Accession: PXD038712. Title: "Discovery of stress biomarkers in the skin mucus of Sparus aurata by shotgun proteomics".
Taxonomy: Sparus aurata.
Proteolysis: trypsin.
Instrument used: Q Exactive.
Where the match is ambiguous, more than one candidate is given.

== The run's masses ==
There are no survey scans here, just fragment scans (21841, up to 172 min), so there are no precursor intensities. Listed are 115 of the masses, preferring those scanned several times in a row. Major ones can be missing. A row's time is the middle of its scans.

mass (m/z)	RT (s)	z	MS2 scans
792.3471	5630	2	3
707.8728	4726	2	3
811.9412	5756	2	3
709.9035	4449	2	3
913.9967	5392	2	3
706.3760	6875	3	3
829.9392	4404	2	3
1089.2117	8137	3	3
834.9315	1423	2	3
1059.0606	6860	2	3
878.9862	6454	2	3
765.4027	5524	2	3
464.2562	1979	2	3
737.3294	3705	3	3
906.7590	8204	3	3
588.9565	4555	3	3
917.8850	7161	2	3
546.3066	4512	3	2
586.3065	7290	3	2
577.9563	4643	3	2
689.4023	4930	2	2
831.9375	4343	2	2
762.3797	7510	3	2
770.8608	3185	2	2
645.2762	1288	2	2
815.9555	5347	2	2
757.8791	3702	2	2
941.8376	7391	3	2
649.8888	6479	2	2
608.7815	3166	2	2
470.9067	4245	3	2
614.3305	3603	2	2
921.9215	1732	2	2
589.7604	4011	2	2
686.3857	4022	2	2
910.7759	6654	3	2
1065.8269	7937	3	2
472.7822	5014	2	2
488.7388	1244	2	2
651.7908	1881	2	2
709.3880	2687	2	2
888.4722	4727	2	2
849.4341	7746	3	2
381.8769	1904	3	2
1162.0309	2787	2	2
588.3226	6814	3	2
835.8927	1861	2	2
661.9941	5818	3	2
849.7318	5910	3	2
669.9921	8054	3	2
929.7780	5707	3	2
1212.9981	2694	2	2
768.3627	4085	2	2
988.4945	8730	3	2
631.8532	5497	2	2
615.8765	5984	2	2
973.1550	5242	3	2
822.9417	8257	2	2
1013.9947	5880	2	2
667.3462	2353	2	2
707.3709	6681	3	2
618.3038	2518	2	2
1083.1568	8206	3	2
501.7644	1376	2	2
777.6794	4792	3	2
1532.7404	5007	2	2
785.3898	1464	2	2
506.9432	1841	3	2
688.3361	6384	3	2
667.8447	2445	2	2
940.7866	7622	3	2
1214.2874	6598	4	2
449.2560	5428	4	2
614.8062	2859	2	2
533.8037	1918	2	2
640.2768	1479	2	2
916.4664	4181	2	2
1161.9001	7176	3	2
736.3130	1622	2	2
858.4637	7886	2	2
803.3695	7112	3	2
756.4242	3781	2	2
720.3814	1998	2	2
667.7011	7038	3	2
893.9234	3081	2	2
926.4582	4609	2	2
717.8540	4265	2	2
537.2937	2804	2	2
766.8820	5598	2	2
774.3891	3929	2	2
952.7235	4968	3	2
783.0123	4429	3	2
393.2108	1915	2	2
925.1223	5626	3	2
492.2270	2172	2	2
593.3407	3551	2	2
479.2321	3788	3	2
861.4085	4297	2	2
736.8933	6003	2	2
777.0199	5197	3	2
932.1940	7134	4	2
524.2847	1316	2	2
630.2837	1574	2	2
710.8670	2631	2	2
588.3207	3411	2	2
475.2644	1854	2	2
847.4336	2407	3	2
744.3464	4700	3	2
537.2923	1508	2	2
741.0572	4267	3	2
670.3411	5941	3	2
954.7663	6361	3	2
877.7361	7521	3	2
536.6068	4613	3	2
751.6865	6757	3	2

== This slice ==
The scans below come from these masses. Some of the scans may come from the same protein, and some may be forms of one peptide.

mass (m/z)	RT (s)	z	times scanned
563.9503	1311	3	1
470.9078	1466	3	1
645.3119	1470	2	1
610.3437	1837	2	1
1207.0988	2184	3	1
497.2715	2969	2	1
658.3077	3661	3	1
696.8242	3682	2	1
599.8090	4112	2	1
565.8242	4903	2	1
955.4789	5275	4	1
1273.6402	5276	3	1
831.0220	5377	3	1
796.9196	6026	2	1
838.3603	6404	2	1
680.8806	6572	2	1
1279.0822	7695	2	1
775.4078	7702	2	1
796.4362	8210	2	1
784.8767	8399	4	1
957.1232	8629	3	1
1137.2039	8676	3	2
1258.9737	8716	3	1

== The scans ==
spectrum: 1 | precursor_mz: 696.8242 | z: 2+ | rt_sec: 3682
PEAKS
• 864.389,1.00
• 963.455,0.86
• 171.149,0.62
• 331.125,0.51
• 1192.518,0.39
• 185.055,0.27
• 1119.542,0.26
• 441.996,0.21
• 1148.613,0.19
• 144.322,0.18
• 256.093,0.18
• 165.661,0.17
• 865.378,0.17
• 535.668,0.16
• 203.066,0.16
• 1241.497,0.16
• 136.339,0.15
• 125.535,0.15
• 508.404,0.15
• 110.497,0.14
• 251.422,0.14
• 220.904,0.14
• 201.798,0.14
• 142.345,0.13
Match: DSAGVVTC(+57.02)LDEAR (90%)
From: E1 ubiquitin-activating enzyme (uba1, A0A671UQN0)
Assigned peaks:
mz,ion
185.055,b2-H2O
203.066,b2
256.093,b3-H2O
331.125,b4
864.389,y7
963.455,y8
1119.542,y10

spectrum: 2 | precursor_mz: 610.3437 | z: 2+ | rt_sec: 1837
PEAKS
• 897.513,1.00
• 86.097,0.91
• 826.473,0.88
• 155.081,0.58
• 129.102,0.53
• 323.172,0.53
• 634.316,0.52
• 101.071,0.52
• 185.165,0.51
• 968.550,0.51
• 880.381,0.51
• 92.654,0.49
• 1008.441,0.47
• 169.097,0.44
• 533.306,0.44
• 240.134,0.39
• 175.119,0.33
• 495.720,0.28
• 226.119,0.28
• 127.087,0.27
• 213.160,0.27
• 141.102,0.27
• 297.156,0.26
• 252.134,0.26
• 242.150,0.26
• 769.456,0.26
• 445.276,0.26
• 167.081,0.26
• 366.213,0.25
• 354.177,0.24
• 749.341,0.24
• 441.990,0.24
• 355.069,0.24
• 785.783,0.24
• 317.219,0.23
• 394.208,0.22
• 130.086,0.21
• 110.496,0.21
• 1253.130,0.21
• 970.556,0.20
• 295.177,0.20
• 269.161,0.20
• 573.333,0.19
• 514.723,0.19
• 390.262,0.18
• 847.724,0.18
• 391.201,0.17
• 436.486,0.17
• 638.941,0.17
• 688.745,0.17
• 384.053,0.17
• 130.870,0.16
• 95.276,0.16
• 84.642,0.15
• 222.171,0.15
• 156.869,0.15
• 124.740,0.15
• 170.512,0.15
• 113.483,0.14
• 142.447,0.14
Match: PGPAAGPVQQGLK (99%)
From: Importin 9 (IPO9, A0A671XL07)
Assigned peaks:
mz,ion
86.097,imm L/I
101.071,imm Q
127.087,a2
129.102,y1-H2O
130.086,y1-NH3
155.081,b2
226.119,int(GPA)
240.134,int(PAA)
252.134,b3
295.177,a4
297.156,int(GPAA)
317.219,y3
323.172,b4
366.213,a5
394.208,b5
445.276,y4
533.306,y11++
573.333,y5
769.456,y7
826.473,y8
897.513,y9
968.550,y10

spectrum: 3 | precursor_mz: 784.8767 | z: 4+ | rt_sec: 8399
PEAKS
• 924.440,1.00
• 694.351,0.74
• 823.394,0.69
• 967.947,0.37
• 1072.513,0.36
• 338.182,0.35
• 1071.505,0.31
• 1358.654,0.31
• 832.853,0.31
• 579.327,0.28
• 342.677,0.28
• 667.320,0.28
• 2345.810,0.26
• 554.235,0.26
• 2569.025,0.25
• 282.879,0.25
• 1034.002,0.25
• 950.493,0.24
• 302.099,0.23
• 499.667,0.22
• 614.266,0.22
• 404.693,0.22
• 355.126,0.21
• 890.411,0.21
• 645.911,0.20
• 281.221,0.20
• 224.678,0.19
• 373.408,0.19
Match: PFGHDLQSSEELSTHLSSLFTEDQIYR (90%)
From: Glucose-6-phosphate 1-dehydrogenase (G6PD, A0A671W2T6)
Assigned peaks:
mz,ion
338.182,y2
554.235,b5
579.327,y4
614.266,b11++
667.320,b6
694.351,y5
823.394,y6
924.440,y7
967.947,b18-H2O++
1071.505,y8
1072.513,y8 M+1
1358.654,y11

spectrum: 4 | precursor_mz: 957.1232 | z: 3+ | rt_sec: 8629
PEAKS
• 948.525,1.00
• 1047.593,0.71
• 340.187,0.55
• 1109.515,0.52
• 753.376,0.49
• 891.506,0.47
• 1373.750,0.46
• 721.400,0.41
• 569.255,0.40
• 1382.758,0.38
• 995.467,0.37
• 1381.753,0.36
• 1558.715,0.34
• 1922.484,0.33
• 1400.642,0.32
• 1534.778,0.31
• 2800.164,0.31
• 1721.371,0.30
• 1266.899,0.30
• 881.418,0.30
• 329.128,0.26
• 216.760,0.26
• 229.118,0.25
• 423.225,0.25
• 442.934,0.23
Match: NDPEILAMTNLVSAYQNNDITEFEK (90%)
From: COP9 signalosome complex subunit 2 (COPS2, A0A671TUL0)
Assigned peaks:
mz,ion
340.187,int(PEI)
423.225,y3
569.255,b5
753.376,b7
881.418,y7
995.467,y8
1109.515,y9
1400.642,y11
1558.715,y13

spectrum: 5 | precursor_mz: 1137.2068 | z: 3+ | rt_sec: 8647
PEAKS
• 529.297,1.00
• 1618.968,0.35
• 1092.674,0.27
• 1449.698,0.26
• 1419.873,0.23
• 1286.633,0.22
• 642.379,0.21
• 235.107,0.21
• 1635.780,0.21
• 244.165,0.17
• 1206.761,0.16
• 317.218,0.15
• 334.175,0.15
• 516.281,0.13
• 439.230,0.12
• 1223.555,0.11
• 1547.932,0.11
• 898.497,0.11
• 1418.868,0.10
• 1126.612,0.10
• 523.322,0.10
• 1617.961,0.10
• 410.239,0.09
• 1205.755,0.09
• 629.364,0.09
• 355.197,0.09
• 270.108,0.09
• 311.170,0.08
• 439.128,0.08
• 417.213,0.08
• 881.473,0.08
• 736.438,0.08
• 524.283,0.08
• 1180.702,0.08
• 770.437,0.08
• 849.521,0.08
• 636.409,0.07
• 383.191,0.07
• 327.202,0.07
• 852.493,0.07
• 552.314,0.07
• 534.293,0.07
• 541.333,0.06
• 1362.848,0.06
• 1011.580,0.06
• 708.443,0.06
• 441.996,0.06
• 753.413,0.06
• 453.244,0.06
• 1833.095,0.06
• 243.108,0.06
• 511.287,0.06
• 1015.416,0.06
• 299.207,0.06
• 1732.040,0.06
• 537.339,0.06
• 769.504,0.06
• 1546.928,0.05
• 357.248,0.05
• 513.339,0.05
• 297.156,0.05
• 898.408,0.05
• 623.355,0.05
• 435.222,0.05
Match: YAVLSITEGC(+57.02)EPVNQLWYC(+57.02)DLQQLPDGIK (90%)
From: Prolyl endopeptidase (LOC115579481, A0A671VWZ2)
Assigned peaks:
mz,ion
235.107,b2
243.108,int(NQ)
270.108,int(PDG)
299.207,y3-H2O
311.170,int(PVN)
317.218,y3
334.175,b3
383.191,int(LPDG)
439.128,int(YC(+57.02)D)
439.230,int(PVNQ)
511.287,y5-H2O
516.281,b5-H2O
529.297,y5
534.293,b5
552.314,int(PVNQL)
629.364,b6-H2O
642.379,y6
753.413,y7-NH3
770.437,y7
881.473,y8-NH3
898.497,y8
1011.580,y9
1126.612,y10
1223.555,b11
1286.633,y11
1449.698,y12
1635.780,y13

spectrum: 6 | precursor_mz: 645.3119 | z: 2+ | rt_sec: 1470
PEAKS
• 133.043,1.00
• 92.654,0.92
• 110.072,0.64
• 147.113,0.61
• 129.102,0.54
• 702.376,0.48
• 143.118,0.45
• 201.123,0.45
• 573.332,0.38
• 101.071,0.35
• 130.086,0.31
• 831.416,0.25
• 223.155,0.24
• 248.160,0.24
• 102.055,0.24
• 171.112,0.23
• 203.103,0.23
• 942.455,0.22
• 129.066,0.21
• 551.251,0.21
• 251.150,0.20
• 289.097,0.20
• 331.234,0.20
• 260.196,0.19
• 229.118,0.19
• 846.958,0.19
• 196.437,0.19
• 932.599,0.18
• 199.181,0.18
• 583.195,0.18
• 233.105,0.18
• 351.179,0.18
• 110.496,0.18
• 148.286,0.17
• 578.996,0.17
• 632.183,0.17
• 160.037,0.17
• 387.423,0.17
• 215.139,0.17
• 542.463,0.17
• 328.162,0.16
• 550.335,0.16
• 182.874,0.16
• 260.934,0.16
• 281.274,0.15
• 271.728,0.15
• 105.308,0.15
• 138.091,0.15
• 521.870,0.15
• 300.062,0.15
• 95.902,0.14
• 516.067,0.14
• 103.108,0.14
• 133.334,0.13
Match: GIC(+57.02)QEEGGQAIK (99%)
From: Tyrosine-protein kinase (JAK1, A0A671VX46)
Assigned peaks:
mz,ion
101.071,imm Q
102.055,imm E
129.102,y1-H2O
130.086,y1-NH3
133.043,imm C(cam)
143.118,a2
147.113,y1
171.112,b2
260.196,y2
331.234,y3
551.251,y10-H2O++
573.332,y6
702.376,y7
831.416,y8
942.455,y9-NH3

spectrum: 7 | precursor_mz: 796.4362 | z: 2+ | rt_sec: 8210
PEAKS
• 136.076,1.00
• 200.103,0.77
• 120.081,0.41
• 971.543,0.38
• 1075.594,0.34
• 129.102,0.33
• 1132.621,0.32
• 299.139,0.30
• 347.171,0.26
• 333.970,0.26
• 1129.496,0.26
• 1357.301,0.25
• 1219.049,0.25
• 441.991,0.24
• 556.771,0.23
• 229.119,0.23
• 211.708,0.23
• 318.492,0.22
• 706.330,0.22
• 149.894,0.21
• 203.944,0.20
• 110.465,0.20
Match: AQFIGPLVFGGMNLK (90%)
From: Phosducin-like protein 3 (PDCL3, A0A671W6V5)
Assigned peaks:
mz,ion
120.081,imm F
129.102,y1-H2O
200.103,b2
347.171,b3
1075.594,y10
1132.621,y11

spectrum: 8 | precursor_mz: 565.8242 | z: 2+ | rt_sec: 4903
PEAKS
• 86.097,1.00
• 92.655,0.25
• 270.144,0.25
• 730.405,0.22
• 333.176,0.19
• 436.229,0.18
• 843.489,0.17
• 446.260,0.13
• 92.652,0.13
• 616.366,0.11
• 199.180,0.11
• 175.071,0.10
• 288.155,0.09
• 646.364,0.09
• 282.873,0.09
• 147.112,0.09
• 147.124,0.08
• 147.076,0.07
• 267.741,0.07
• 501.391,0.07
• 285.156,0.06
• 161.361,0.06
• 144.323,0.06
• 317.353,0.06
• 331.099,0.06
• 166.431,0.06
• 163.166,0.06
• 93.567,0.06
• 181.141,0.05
Match: SSLINAVIGEK (99%)
From: Nuclear GTPase SLIP-GC-like (LOC115575308, A0A671Y207)
Assigned peaks:
mz,ion
86.097,imm L/I
147.076,a2
147.112,y1
175.071,b2
270.144,b3-H2O
285.156,int(NAV)
288.155,b3
333.176,y3
446.260,y4
616.366,y6
730.405,y7
843.489,y8

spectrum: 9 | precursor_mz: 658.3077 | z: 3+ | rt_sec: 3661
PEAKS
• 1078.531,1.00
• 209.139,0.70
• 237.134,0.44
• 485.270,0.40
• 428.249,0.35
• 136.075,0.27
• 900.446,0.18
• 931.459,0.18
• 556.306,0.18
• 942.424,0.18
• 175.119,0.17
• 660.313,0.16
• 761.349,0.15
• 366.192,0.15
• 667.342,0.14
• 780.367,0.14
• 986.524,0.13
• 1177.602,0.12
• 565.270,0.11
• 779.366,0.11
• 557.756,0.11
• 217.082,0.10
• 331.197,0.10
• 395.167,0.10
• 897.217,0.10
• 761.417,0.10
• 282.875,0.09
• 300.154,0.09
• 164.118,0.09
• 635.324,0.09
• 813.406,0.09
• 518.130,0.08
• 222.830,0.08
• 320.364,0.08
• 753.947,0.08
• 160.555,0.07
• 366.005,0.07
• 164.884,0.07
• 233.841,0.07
Match: EQHGIVDYMSEQAGPPSK (99%)
From: Protein disulfide-isomerase A4 (PDIA4, A0A671WKI0)
Assigned peaks:
mz,ion
136.075,imm Y
331.197,y3
395.167,b3
428.249,y4
485.270,y5
556.306,y6
565.270,b5
667.342,y7-NH3
761.349,b7-H2O
779.366,b7
813.406,y8
900.446,y9
942.424,b8
Likely co-fragmented peptide: HVFASLPQMER (2+, m/z 657.83): y1 175.119, b2 237.134, y5 660.313, y8 931.459, y9 1078.531, y10 1177.602

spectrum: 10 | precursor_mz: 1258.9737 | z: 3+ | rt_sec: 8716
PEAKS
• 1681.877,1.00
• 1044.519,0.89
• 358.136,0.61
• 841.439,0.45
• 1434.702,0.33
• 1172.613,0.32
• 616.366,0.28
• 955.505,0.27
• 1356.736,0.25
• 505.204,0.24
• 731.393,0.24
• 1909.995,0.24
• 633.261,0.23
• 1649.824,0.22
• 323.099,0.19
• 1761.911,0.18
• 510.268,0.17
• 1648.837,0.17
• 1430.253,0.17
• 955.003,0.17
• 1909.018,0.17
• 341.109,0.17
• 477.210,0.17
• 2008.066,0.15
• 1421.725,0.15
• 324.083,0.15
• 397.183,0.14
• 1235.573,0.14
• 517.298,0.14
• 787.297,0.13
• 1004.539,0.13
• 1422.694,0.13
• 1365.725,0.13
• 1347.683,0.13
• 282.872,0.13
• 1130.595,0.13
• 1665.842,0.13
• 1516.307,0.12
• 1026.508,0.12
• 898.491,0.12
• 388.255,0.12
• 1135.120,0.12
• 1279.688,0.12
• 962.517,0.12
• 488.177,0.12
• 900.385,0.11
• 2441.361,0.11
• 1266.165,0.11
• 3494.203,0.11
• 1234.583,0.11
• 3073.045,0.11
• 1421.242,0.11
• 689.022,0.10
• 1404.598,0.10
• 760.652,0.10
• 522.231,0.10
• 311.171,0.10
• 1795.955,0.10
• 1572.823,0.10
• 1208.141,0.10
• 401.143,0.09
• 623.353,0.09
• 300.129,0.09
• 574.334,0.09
Match: NQDFQNGLQSLDFFLVNLPNNAIKPTDDVEQIK (90%)
From: Envoplakin-like (LOC115575925, A0A671U1Y1)
Assigned peaks:
mz,ion
300.129,int(QNG)
341.109,b3-NH3
358.136,b3
388.255,y3
397.183,int(PNNA)
477.210,a4
488.177,b4-NH3
505.204,b4
510.268,int(PNNAI)
517.298,y4
616.366,y5
633.261,b5
731.393,y6
787.297,b7-NH3
841.439,y15++
900.385,b8-NH3
955.003,y17++
955.505,y17++ M+1
1004.539,y18++
1026.508,y9-H2O
1044.519,y9
1172.613,y10
1208.141,y21++
1356.736,y12
1365.725,y24++
1421.242,y25-NH3++
1681.877,y15
2008.066,y18

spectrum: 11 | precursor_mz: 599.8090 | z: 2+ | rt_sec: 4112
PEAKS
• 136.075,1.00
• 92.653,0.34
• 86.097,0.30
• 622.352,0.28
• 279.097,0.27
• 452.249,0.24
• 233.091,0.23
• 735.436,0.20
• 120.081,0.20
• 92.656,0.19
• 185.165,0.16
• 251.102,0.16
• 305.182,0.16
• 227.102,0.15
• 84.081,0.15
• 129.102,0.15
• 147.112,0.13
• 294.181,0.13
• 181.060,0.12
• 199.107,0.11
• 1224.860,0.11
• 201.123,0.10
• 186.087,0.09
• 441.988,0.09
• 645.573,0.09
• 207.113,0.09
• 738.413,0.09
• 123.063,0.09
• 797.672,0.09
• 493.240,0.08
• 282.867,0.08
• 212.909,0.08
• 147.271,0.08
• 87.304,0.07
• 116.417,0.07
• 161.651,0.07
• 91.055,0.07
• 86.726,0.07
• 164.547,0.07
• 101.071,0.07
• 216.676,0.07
Match: YDGQIAVFGTK (99%)
From: E1 ubiquitin-activating enzyme (uba1, A0A671UQN0)
Assigned peaks:
mz,ion
84.081,imm K-NH3
86.097,imm L/I
101.071,imm Q
120.081,imm F
129.102,y1-H2O
136.075,imm Y
147.112,y1
186.087,int(GQ)
251.102,a2
279.097,b2
305.182,y3
452.249,y4
622.352,y6
735.436,y7

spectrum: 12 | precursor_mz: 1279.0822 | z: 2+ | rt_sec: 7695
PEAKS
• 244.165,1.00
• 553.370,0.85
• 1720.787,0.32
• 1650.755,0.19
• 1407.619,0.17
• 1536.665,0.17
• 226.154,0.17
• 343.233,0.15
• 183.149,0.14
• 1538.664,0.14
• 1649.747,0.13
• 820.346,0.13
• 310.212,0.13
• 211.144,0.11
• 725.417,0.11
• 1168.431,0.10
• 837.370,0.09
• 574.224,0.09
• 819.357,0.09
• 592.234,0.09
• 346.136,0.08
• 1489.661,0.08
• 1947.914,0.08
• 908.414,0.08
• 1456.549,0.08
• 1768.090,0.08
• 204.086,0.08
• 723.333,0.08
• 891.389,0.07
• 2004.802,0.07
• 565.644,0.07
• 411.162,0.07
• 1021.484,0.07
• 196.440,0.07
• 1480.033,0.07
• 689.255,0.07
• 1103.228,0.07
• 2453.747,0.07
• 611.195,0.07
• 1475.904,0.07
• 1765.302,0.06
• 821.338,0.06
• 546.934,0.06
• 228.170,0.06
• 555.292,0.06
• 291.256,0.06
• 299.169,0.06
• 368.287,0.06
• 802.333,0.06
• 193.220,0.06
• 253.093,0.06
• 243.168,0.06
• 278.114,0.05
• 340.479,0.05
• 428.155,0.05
Match: GGSGSTYNLALEEDC(+57.02)MFGDPIVPK (90%)
From: Cathepsin Z (CTSZ, A0A671YI65)
Assigned peaks:
mz,ion
183.149,int(PI-CO)
211.144,int(PI)
226.154,y2-H2O
244.165,y2
278.114,int(YN)
299.169,int(NLA)
310.212,int(PIV)
343.233,y3
346.136,b5
553.370,y5
592.234,b7-H2O
725.417,y7
819.357,b9-H2O
820.346,b9-NH3
837.370,b9
891.389,b10-NH3
908.414,b10
1021.484,b11
1407.619,y12
1536.665,y13
1649.747,y14
1650.755,y14 M+1
1720.787,y15
1947.914,y17
2004.802,b19

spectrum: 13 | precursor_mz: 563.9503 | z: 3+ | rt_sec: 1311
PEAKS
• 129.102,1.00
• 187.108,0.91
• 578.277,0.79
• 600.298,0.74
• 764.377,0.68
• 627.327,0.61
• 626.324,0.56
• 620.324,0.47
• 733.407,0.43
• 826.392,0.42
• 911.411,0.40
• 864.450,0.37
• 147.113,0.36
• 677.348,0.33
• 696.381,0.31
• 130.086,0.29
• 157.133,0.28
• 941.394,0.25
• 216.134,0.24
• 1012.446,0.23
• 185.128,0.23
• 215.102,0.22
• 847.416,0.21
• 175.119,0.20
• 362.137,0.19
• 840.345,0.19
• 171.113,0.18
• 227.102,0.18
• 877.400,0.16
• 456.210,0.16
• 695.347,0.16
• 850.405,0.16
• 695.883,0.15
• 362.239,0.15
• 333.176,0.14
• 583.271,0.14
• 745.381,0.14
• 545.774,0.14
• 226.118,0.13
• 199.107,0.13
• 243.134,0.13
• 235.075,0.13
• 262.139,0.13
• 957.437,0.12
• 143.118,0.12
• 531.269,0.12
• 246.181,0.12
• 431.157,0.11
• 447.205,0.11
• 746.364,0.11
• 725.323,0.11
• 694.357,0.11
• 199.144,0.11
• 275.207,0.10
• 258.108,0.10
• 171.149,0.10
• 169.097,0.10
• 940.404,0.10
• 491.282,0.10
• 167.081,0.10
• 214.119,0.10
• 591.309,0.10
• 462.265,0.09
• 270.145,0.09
Match: KVEQDPEMLEESKK (99%)
From: Envoplakin-like (LOC115575925, A0A671U1Y1)
Assigned peaks:
mz,ion
129.102,y1-H2O
130.086,y1-NH3
147.113,y1
275.207,y2
362.239,y3
491.282,y4
545.774,y9++
583.271,b5-NH3
600.298,b5
620.324,y5
733.407,y6
826.392,b7
847.416,y7-NH3
864.450,y7
940.404,b8-NH3
957.437,b8

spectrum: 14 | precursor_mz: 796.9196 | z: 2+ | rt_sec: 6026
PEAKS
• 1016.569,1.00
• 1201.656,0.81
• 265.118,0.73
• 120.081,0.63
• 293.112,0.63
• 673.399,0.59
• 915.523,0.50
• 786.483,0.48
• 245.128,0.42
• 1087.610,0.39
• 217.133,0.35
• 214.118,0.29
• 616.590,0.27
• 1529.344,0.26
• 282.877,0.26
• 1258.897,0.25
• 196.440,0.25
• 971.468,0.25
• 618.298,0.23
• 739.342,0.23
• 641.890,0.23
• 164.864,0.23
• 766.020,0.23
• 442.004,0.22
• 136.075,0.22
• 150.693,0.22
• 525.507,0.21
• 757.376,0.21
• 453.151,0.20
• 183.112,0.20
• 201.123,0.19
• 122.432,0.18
Match: EYVNATELSLLNAR (99%)
From: Zinc finger protein 185 with LIM domain (znf185, A0A671VRK1)
Assigned peaks:
mz,ion
136.075,imm Y
183.112,int(LS-H2O)
201.123,int(LS)
214.118,int(VN)
265.118,a2
293.112,b2
673.399,y6
786.483,y7
915.523,y8
1016.569,y9
1087.610,y10
1201.656,y11

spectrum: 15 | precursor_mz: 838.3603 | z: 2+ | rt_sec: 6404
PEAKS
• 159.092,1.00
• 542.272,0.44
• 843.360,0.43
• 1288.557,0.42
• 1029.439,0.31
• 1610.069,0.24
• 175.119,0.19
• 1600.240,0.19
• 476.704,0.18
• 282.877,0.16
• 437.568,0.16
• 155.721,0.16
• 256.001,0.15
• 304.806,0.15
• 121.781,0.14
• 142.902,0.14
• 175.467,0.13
Match: NSWGTTWGEDGYFR (90%)
From: Dipeptidyl peptidase 1 (CTSC, A0A671UTY8)
Assigned peaks:
mz,ion
159.092,imm W
175.119,y1
542.272,y4
843.360,y7
1029.439,y8
1288.557,y11

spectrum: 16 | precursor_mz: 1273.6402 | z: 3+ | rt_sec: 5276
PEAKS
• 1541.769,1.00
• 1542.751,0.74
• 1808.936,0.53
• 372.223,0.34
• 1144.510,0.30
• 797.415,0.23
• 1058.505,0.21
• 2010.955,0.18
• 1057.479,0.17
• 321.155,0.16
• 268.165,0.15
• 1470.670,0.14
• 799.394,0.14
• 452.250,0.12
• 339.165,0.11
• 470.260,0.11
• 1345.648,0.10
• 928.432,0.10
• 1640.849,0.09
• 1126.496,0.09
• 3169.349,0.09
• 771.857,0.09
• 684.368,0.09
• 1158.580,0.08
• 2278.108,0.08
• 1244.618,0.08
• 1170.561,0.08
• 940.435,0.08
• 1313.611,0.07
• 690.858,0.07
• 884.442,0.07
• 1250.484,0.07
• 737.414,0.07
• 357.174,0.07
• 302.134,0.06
Match: RVEIADDEESPASAAPASTLPAVPVTSVSSSPQAEPQK (90%)
From: Zinc finger protein 185 with LIM domain (znf185, A0A671VRK1)
Assigned peaks:
mz,ion
268.165,int(PAV)
357.174,int(PAST)
372.223,y3
470.260,int(PASTL)
684.368,b6
797.415,y7
799.394,b7
884.442,y8
928.432,b8
940.435,b19-H2O++
1057.479,b9
1058.505,y10
1126.496,b10-H2O
1144.510,b10
1244.618,y12
1345.648,y13
1470.670,b14
1541.769,y15
1640.849,y16
1808.936,y18
2010.955,b20
2278.108,b23

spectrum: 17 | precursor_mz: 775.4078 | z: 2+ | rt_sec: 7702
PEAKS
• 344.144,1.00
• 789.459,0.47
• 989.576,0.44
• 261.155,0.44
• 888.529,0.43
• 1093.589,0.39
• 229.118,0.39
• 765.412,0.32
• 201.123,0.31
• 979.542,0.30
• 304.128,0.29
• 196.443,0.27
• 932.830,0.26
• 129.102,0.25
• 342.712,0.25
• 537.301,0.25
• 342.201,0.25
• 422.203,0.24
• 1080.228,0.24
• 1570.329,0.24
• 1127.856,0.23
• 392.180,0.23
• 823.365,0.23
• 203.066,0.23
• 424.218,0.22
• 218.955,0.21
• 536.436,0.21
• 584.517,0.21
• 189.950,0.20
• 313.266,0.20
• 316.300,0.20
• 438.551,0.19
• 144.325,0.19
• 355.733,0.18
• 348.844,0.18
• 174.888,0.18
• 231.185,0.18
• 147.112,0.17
Match: IDDINTLIDLYNK (99%)
From: Envoplakin-like (LOC115575925, A0A671U1Y1)
Assigned peaks:
mz,ion
129.102,y1-H2O
147.112,y1
201.123,a2
229.118,b2
261.155,y2
342.201,int(LID)
344.144,b3
392.180,int(DLY)
424.218,y3
537.301,y4
765.412,y6
979.542,y8
1093.589,y9

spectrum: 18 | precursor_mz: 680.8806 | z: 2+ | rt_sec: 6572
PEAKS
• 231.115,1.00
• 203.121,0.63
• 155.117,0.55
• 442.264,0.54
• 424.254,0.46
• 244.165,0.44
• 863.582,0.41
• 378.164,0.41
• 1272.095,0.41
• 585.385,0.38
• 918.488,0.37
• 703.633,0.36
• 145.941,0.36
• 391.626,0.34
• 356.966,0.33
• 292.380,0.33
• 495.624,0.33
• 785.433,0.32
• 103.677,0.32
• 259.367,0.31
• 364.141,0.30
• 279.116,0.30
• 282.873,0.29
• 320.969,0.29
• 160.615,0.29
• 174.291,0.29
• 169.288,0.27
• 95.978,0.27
Match: VMVLDYVVPTPK (90%)
From: thioredoxin-disulfide reductase (NADPH) (TXNRD3, A0A671V0E3)
Assigned peaks:
mz,ion
203.121,a2
231.115,b2
244.165,y2
378.164,int(DYV)
424.254,y4-H2O
442.264,y4
918.488,y8

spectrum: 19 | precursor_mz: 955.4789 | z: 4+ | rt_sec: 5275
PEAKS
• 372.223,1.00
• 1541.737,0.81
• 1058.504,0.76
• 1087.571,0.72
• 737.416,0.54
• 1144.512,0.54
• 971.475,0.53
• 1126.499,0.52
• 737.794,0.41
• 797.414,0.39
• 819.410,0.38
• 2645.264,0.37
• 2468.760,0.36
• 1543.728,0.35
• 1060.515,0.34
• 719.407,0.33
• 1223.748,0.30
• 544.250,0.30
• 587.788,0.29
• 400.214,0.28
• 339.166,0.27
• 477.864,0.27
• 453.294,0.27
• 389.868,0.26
Same neutral mass as scan 16, in a different charge state and at about the same time. Recurring here: scan 16's b10, y3, y7 and y10.
Match: RVEIADDEESPASAAPASTLPAVPVTSVSSSPQAEPQK (60%); else other (40%)
From: Zinc finger protein 185 with LIM domain (znf185, A0A671VRK1), if the peptide is right
Assigned peaks:
mz,ion
372.223,y3
797.414,y7
971.475,y9
1058.504,y10
1126.499,b10-H2O
1144.512,b10
2645.264,b27-NH3

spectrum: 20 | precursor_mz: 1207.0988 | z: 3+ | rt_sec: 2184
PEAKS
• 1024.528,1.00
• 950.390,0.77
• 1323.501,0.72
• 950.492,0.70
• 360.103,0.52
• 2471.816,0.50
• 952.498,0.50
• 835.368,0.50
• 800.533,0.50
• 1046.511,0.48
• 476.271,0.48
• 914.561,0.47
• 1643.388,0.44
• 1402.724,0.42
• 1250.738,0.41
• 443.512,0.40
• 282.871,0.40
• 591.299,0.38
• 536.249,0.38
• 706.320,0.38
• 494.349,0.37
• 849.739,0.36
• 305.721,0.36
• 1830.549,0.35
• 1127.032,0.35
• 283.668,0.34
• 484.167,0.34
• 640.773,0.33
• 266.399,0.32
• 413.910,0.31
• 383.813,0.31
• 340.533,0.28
Match: EDDAADEKEETDDEESDDEEDEEDEDDTEVK (60%); else other (40%)
From: Protein disulfide-isomerase A4 (PDIA4, A0A671WKI0), if the peptide is right
Assigned peaks:
mz,ion
360.103,b3
476.271,y4
484.167,b5-H2O
591.299,y5
706.320,y6
835.368,y7
950.390,y8
1323.501,y11

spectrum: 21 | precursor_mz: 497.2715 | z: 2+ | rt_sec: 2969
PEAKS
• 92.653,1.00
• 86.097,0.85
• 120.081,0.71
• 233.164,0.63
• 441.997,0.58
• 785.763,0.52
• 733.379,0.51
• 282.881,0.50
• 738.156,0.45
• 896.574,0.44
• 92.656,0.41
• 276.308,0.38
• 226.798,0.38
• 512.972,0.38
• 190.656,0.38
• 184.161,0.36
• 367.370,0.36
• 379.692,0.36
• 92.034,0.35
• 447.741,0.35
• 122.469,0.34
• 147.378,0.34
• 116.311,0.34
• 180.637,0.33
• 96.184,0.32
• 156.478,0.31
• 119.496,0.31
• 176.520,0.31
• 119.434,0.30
Match: FITDQKGGK (60%); else other (40%)
From: B-cell receptor CD22 (A0A671TE53), if the peptide is right
Assigned peaks:
mz,ion
86.097,imm L/I
120.081,imm F
233.164,a2
733.379,b6

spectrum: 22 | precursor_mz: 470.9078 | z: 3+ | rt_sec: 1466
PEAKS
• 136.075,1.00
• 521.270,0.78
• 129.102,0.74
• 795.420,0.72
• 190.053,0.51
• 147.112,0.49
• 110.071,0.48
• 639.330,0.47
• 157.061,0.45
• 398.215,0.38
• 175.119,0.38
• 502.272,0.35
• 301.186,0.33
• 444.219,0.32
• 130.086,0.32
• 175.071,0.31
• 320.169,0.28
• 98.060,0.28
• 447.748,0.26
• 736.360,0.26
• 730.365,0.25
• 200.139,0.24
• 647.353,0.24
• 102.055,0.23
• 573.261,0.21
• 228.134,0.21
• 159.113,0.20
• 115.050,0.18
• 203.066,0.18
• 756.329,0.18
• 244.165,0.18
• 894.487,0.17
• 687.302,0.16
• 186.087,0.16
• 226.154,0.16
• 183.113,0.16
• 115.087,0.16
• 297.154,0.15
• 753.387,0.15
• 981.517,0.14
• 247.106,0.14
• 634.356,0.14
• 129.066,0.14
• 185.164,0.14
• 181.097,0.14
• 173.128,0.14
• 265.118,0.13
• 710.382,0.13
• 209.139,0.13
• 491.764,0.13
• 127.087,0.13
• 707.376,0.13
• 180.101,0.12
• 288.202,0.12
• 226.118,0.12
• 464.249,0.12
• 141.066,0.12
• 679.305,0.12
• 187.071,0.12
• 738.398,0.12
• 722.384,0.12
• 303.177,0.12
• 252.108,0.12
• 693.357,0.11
Match: SDNLSVGVHNNVR (99%)
From: a variant or close relative of Si:ch211-210b2.2 (LOC115569421, A0A671TIB5)
Assigned peaks:
mz,ion
110.071,imm H
175.071,a2
175.119,y1
203.066,b2
320.169,y5++
398.215,y7++
447.748,y8++
502.272,y4
639.330,y5
738.398,y6
795.420,y7
894.487,y8
981.517,y9

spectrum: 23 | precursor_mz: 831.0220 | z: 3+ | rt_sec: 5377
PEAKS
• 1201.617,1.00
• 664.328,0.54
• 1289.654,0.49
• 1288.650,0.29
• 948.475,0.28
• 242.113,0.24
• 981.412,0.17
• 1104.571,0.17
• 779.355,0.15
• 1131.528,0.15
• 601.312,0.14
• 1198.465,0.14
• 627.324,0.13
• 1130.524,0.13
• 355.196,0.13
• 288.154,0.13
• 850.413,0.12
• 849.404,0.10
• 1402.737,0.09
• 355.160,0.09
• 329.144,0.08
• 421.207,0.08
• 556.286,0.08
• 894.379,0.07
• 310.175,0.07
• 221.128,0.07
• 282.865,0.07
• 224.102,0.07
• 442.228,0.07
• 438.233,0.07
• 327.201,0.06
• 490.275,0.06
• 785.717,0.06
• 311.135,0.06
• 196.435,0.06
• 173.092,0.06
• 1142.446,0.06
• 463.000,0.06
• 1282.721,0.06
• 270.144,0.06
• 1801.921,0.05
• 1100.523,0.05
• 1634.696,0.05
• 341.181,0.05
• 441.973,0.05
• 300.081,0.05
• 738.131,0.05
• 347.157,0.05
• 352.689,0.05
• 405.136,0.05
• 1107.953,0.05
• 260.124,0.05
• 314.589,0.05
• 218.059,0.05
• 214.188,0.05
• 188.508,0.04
Match: FTIGHAWTTDYGC(+57.02)SDDPEQYK (99%)
From: Prolyl endopeptidase (LOC115579481, A0A671VWZ2)
Assigned peaks:
mz,ion
221.128,a2
310.175,y2
355.160,int(PEQ)
421.207,y3-NH3
438.233,y3
556.286,b5
627.324,b6
664.328,y5
779.355,y6
894.379,y7
981.412,y8
1130.524,b10
1131.528,b10 M+1
1198.465,y10
Likely co-fragmented peptide: ATSISPGVVETEFAPR (2+, m/z 830.93): b2 173.092, b3 260.124, y4 490.275, y7 849.404, y8 948.475, y10 1104.571, y11 1201.617, y12 1288.650

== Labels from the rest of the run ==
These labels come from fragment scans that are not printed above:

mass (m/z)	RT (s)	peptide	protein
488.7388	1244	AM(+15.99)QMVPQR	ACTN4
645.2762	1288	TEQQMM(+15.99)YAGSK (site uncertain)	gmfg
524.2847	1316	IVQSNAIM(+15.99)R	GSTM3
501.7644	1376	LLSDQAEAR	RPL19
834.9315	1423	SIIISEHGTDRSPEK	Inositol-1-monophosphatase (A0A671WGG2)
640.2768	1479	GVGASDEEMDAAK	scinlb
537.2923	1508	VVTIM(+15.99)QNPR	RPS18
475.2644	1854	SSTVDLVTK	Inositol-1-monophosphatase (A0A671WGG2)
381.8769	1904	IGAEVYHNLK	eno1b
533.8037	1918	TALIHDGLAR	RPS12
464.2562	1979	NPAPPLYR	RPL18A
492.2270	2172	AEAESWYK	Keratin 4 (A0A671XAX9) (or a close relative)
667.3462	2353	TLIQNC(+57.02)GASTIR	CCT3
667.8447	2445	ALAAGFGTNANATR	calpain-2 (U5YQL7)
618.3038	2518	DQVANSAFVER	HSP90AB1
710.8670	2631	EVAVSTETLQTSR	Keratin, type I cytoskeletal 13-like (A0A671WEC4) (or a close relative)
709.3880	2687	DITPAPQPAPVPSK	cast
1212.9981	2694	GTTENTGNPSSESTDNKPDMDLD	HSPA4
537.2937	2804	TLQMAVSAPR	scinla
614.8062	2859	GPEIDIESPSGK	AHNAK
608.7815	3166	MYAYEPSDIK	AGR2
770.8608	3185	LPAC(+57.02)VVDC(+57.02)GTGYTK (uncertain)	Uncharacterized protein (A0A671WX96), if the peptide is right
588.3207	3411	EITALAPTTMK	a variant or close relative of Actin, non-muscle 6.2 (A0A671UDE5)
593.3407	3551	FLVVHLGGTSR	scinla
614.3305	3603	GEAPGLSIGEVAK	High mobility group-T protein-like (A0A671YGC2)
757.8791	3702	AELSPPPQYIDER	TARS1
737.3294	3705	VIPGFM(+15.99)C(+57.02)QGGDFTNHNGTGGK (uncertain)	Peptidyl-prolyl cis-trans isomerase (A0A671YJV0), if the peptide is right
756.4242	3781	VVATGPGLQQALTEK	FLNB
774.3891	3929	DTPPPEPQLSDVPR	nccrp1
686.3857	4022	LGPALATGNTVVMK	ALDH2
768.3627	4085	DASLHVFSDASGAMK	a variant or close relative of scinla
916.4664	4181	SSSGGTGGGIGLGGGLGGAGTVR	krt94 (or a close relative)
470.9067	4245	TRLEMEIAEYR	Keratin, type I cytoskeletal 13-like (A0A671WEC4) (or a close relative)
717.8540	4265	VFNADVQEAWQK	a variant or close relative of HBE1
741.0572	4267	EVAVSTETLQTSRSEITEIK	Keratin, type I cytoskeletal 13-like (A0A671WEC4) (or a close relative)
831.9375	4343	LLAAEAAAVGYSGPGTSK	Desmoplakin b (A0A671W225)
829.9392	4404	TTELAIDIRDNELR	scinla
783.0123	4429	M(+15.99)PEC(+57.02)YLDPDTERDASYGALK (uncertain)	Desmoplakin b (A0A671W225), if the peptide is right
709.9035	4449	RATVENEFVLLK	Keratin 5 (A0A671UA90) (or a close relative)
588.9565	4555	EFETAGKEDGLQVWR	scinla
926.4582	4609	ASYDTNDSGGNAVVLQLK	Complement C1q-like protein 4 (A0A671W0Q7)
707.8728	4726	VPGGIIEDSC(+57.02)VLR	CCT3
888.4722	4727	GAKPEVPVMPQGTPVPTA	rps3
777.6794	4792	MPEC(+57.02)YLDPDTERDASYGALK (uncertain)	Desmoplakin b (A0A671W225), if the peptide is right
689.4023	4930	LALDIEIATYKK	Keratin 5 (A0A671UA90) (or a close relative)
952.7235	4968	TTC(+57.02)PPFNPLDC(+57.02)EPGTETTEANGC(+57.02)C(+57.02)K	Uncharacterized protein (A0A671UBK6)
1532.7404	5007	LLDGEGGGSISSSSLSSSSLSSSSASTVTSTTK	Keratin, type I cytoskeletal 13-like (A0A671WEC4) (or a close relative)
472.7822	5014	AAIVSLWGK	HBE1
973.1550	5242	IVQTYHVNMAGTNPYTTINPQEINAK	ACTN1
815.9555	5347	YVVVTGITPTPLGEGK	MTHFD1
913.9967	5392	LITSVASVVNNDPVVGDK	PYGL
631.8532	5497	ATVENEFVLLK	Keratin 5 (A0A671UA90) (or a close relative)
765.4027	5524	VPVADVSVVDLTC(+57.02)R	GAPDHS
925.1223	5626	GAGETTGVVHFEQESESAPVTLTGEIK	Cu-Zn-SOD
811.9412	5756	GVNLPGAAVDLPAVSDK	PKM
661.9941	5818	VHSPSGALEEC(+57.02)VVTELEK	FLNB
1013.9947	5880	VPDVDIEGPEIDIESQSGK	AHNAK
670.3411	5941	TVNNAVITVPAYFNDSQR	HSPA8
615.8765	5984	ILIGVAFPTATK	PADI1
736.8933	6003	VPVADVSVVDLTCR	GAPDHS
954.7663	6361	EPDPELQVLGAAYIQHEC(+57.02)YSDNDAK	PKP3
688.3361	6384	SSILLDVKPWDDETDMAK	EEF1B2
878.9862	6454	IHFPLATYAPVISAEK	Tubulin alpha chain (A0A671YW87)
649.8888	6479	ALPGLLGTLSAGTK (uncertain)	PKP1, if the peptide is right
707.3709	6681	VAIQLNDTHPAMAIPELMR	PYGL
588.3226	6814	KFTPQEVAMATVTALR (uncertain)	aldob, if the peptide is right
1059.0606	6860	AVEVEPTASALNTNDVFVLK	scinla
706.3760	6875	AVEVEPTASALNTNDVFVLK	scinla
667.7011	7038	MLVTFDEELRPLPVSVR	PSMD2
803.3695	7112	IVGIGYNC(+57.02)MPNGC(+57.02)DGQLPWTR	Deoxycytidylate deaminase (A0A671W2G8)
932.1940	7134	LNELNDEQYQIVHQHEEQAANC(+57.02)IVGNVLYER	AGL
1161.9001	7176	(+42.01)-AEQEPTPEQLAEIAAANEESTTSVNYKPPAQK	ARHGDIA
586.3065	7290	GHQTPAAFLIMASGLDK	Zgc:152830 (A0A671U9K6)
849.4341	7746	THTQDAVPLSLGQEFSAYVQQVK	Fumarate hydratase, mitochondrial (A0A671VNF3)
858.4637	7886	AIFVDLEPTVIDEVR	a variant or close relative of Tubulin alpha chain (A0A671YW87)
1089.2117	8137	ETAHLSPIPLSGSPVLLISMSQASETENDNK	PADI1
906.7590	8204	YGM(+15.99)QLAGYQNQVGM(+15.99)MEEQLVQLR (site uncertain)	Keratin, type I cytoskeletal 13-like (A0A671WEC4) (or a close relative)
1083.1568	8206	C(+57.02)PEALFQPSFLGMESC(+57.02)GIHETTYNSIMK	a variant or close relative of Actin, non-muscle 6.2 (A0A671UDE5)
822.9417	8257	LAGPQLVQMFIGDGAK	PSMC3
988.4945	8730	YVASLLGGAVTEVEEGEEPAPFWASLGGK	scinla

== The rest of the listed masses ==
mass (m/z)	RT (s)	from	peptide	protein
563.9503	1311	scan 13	KVEQDPEMLEESKK	Envoplakin-like (A0A671U1Y1)
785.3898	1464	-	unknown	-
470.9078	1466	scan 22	SDNLSVGVHNNVR	a variant or close relative of Si:ch211-210b2.2 (A0A671TIB5)
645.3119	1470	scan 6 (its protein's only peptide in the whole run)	GIC(+57.02)QEEGGQAIK	JAK1 (rests on one peptide)
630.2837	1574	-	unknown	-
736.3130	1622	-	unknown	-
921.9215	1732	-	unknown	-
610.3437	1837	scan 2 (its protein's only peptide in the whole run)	PGPAAGPVQQGLK	IPO9 (rests on one peptide)
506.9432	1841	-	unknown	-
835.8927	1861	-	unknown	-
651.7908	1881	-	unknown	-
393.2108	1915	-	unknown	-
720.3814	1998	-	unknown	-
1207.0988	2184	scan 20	EDDAADEKEETDDEESDDEEDEEDEDDTEVK (uncertain)	PDIA4, if the peptide is right
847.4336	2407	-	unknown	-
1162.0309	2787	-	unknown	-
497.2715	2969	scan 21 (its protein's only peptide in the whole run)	FITDQKGGK (uncertain)	B-cell receptor CD22 (A0A671TE53), if the peptide is right (rests on one peptide)
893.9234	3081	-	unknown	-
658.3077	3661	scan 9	EQHGIVDYMSEQAGPPSK	PDIA4
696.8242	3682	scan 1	DSAGVVTC(+57.02)LDEAR	uba1
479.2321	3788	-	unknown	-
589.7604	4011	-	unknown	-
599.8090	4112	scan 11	YDGQIAVFGTK	uba1
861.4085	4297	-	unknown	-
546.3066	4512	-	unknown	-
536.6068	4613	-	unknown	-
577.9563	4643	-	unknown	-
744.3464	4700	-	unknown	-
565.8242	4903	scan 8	SSLINAVIGEK	Nuclear GTPase SLIP-GC-like (A0A671Y207)
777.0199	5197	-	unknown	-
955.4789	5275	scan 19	RVEIADDEESPASAAPASTLPAVPVTSVSSSPQAEPQK (uncertain)	znf185, if the peptide is right
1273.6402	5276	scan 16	RVEIADDEESPASAAPASTLPAVPVTSVSSSPQAEPQK	znf185
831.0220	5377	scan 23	FTIGHAWTTDYGC(+57.02)SDDPEQYK	Prolyl endopeptidase (A0A671VWZ2)
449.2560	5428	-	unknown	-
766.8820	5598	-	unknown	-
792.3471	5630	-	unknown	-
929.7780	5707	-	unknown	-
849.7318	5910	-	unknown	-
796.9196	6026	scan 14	EYVNATELSLLNAR	znf185
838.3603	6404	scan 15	NSWGTTWGEDGYFR	CTSC
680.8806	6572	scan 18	VMVLDYVVPTPK	TXNRD3
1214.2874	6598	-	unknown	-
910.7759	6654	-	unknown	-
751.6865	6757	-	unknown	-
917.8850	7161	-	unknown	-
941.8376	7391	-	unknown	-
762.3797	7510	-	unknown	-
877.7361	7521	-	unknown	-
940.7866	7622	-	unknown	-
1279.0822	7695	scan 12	GGSGSTYNLALEEDC(+57.02)MFGDPIVPK	CTSZ
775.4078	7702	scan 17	IDDINTLIDLYNK	Envoplakin-like (A0A671U1Y1)
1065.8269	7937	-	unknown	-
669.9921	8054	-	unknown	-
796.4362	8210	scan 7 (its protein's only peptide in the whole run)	AQFIGPLVFGGMNLK	PDCL3 (rests on one peptide)
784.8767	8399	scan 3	PFGHDLQSSEELSTHLSSLFTEDQIYR	G6PD
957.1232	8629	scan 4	NDPEILAMTNLVSAYQNNDITEFEK	COPS2
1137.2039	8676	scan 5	YAVLSITEGC(+57.02)EPVNQLWYC(+57.02)DLQQLPDGIK	Prolyl endopeptidase (A0A671VWZ2)
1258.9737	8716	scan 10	NQDFQNGLQSLDFFLVNLPNNAIKPTDDVEQIK	Envoplakin-like (A0A671U1Y1)

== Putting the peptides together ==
- Scans 1 and 11: 2 peptides of E1 ubiquitin-activating enzyme (uba1, A0A671UQN0). These scans cover residues 260-272 and 485-495 of its 1090 residues.
- Scans 5 and 23: 2 peptides of Prolyl endopeptidase (LOC115579481, A0A671VWZ2). These scans cover residues 246-274 and 589-609 of its 710 residues.
- Scans 10, 13 and 17: 3 peptides of Envoplakin-like (LOC115575925, A0A671U1Y1). These scans cover residues 593-605, 728-760 and 1124-1137 of its 2057 residues.
- Scans 14 and 16: 2 peptides of Zinc finger protein 185 with LIM domain (znf185, A0A671VRK1). These scans cover residues 187-224 and 1032-1045 of its 1139 residues. Scan 19 may belong here too.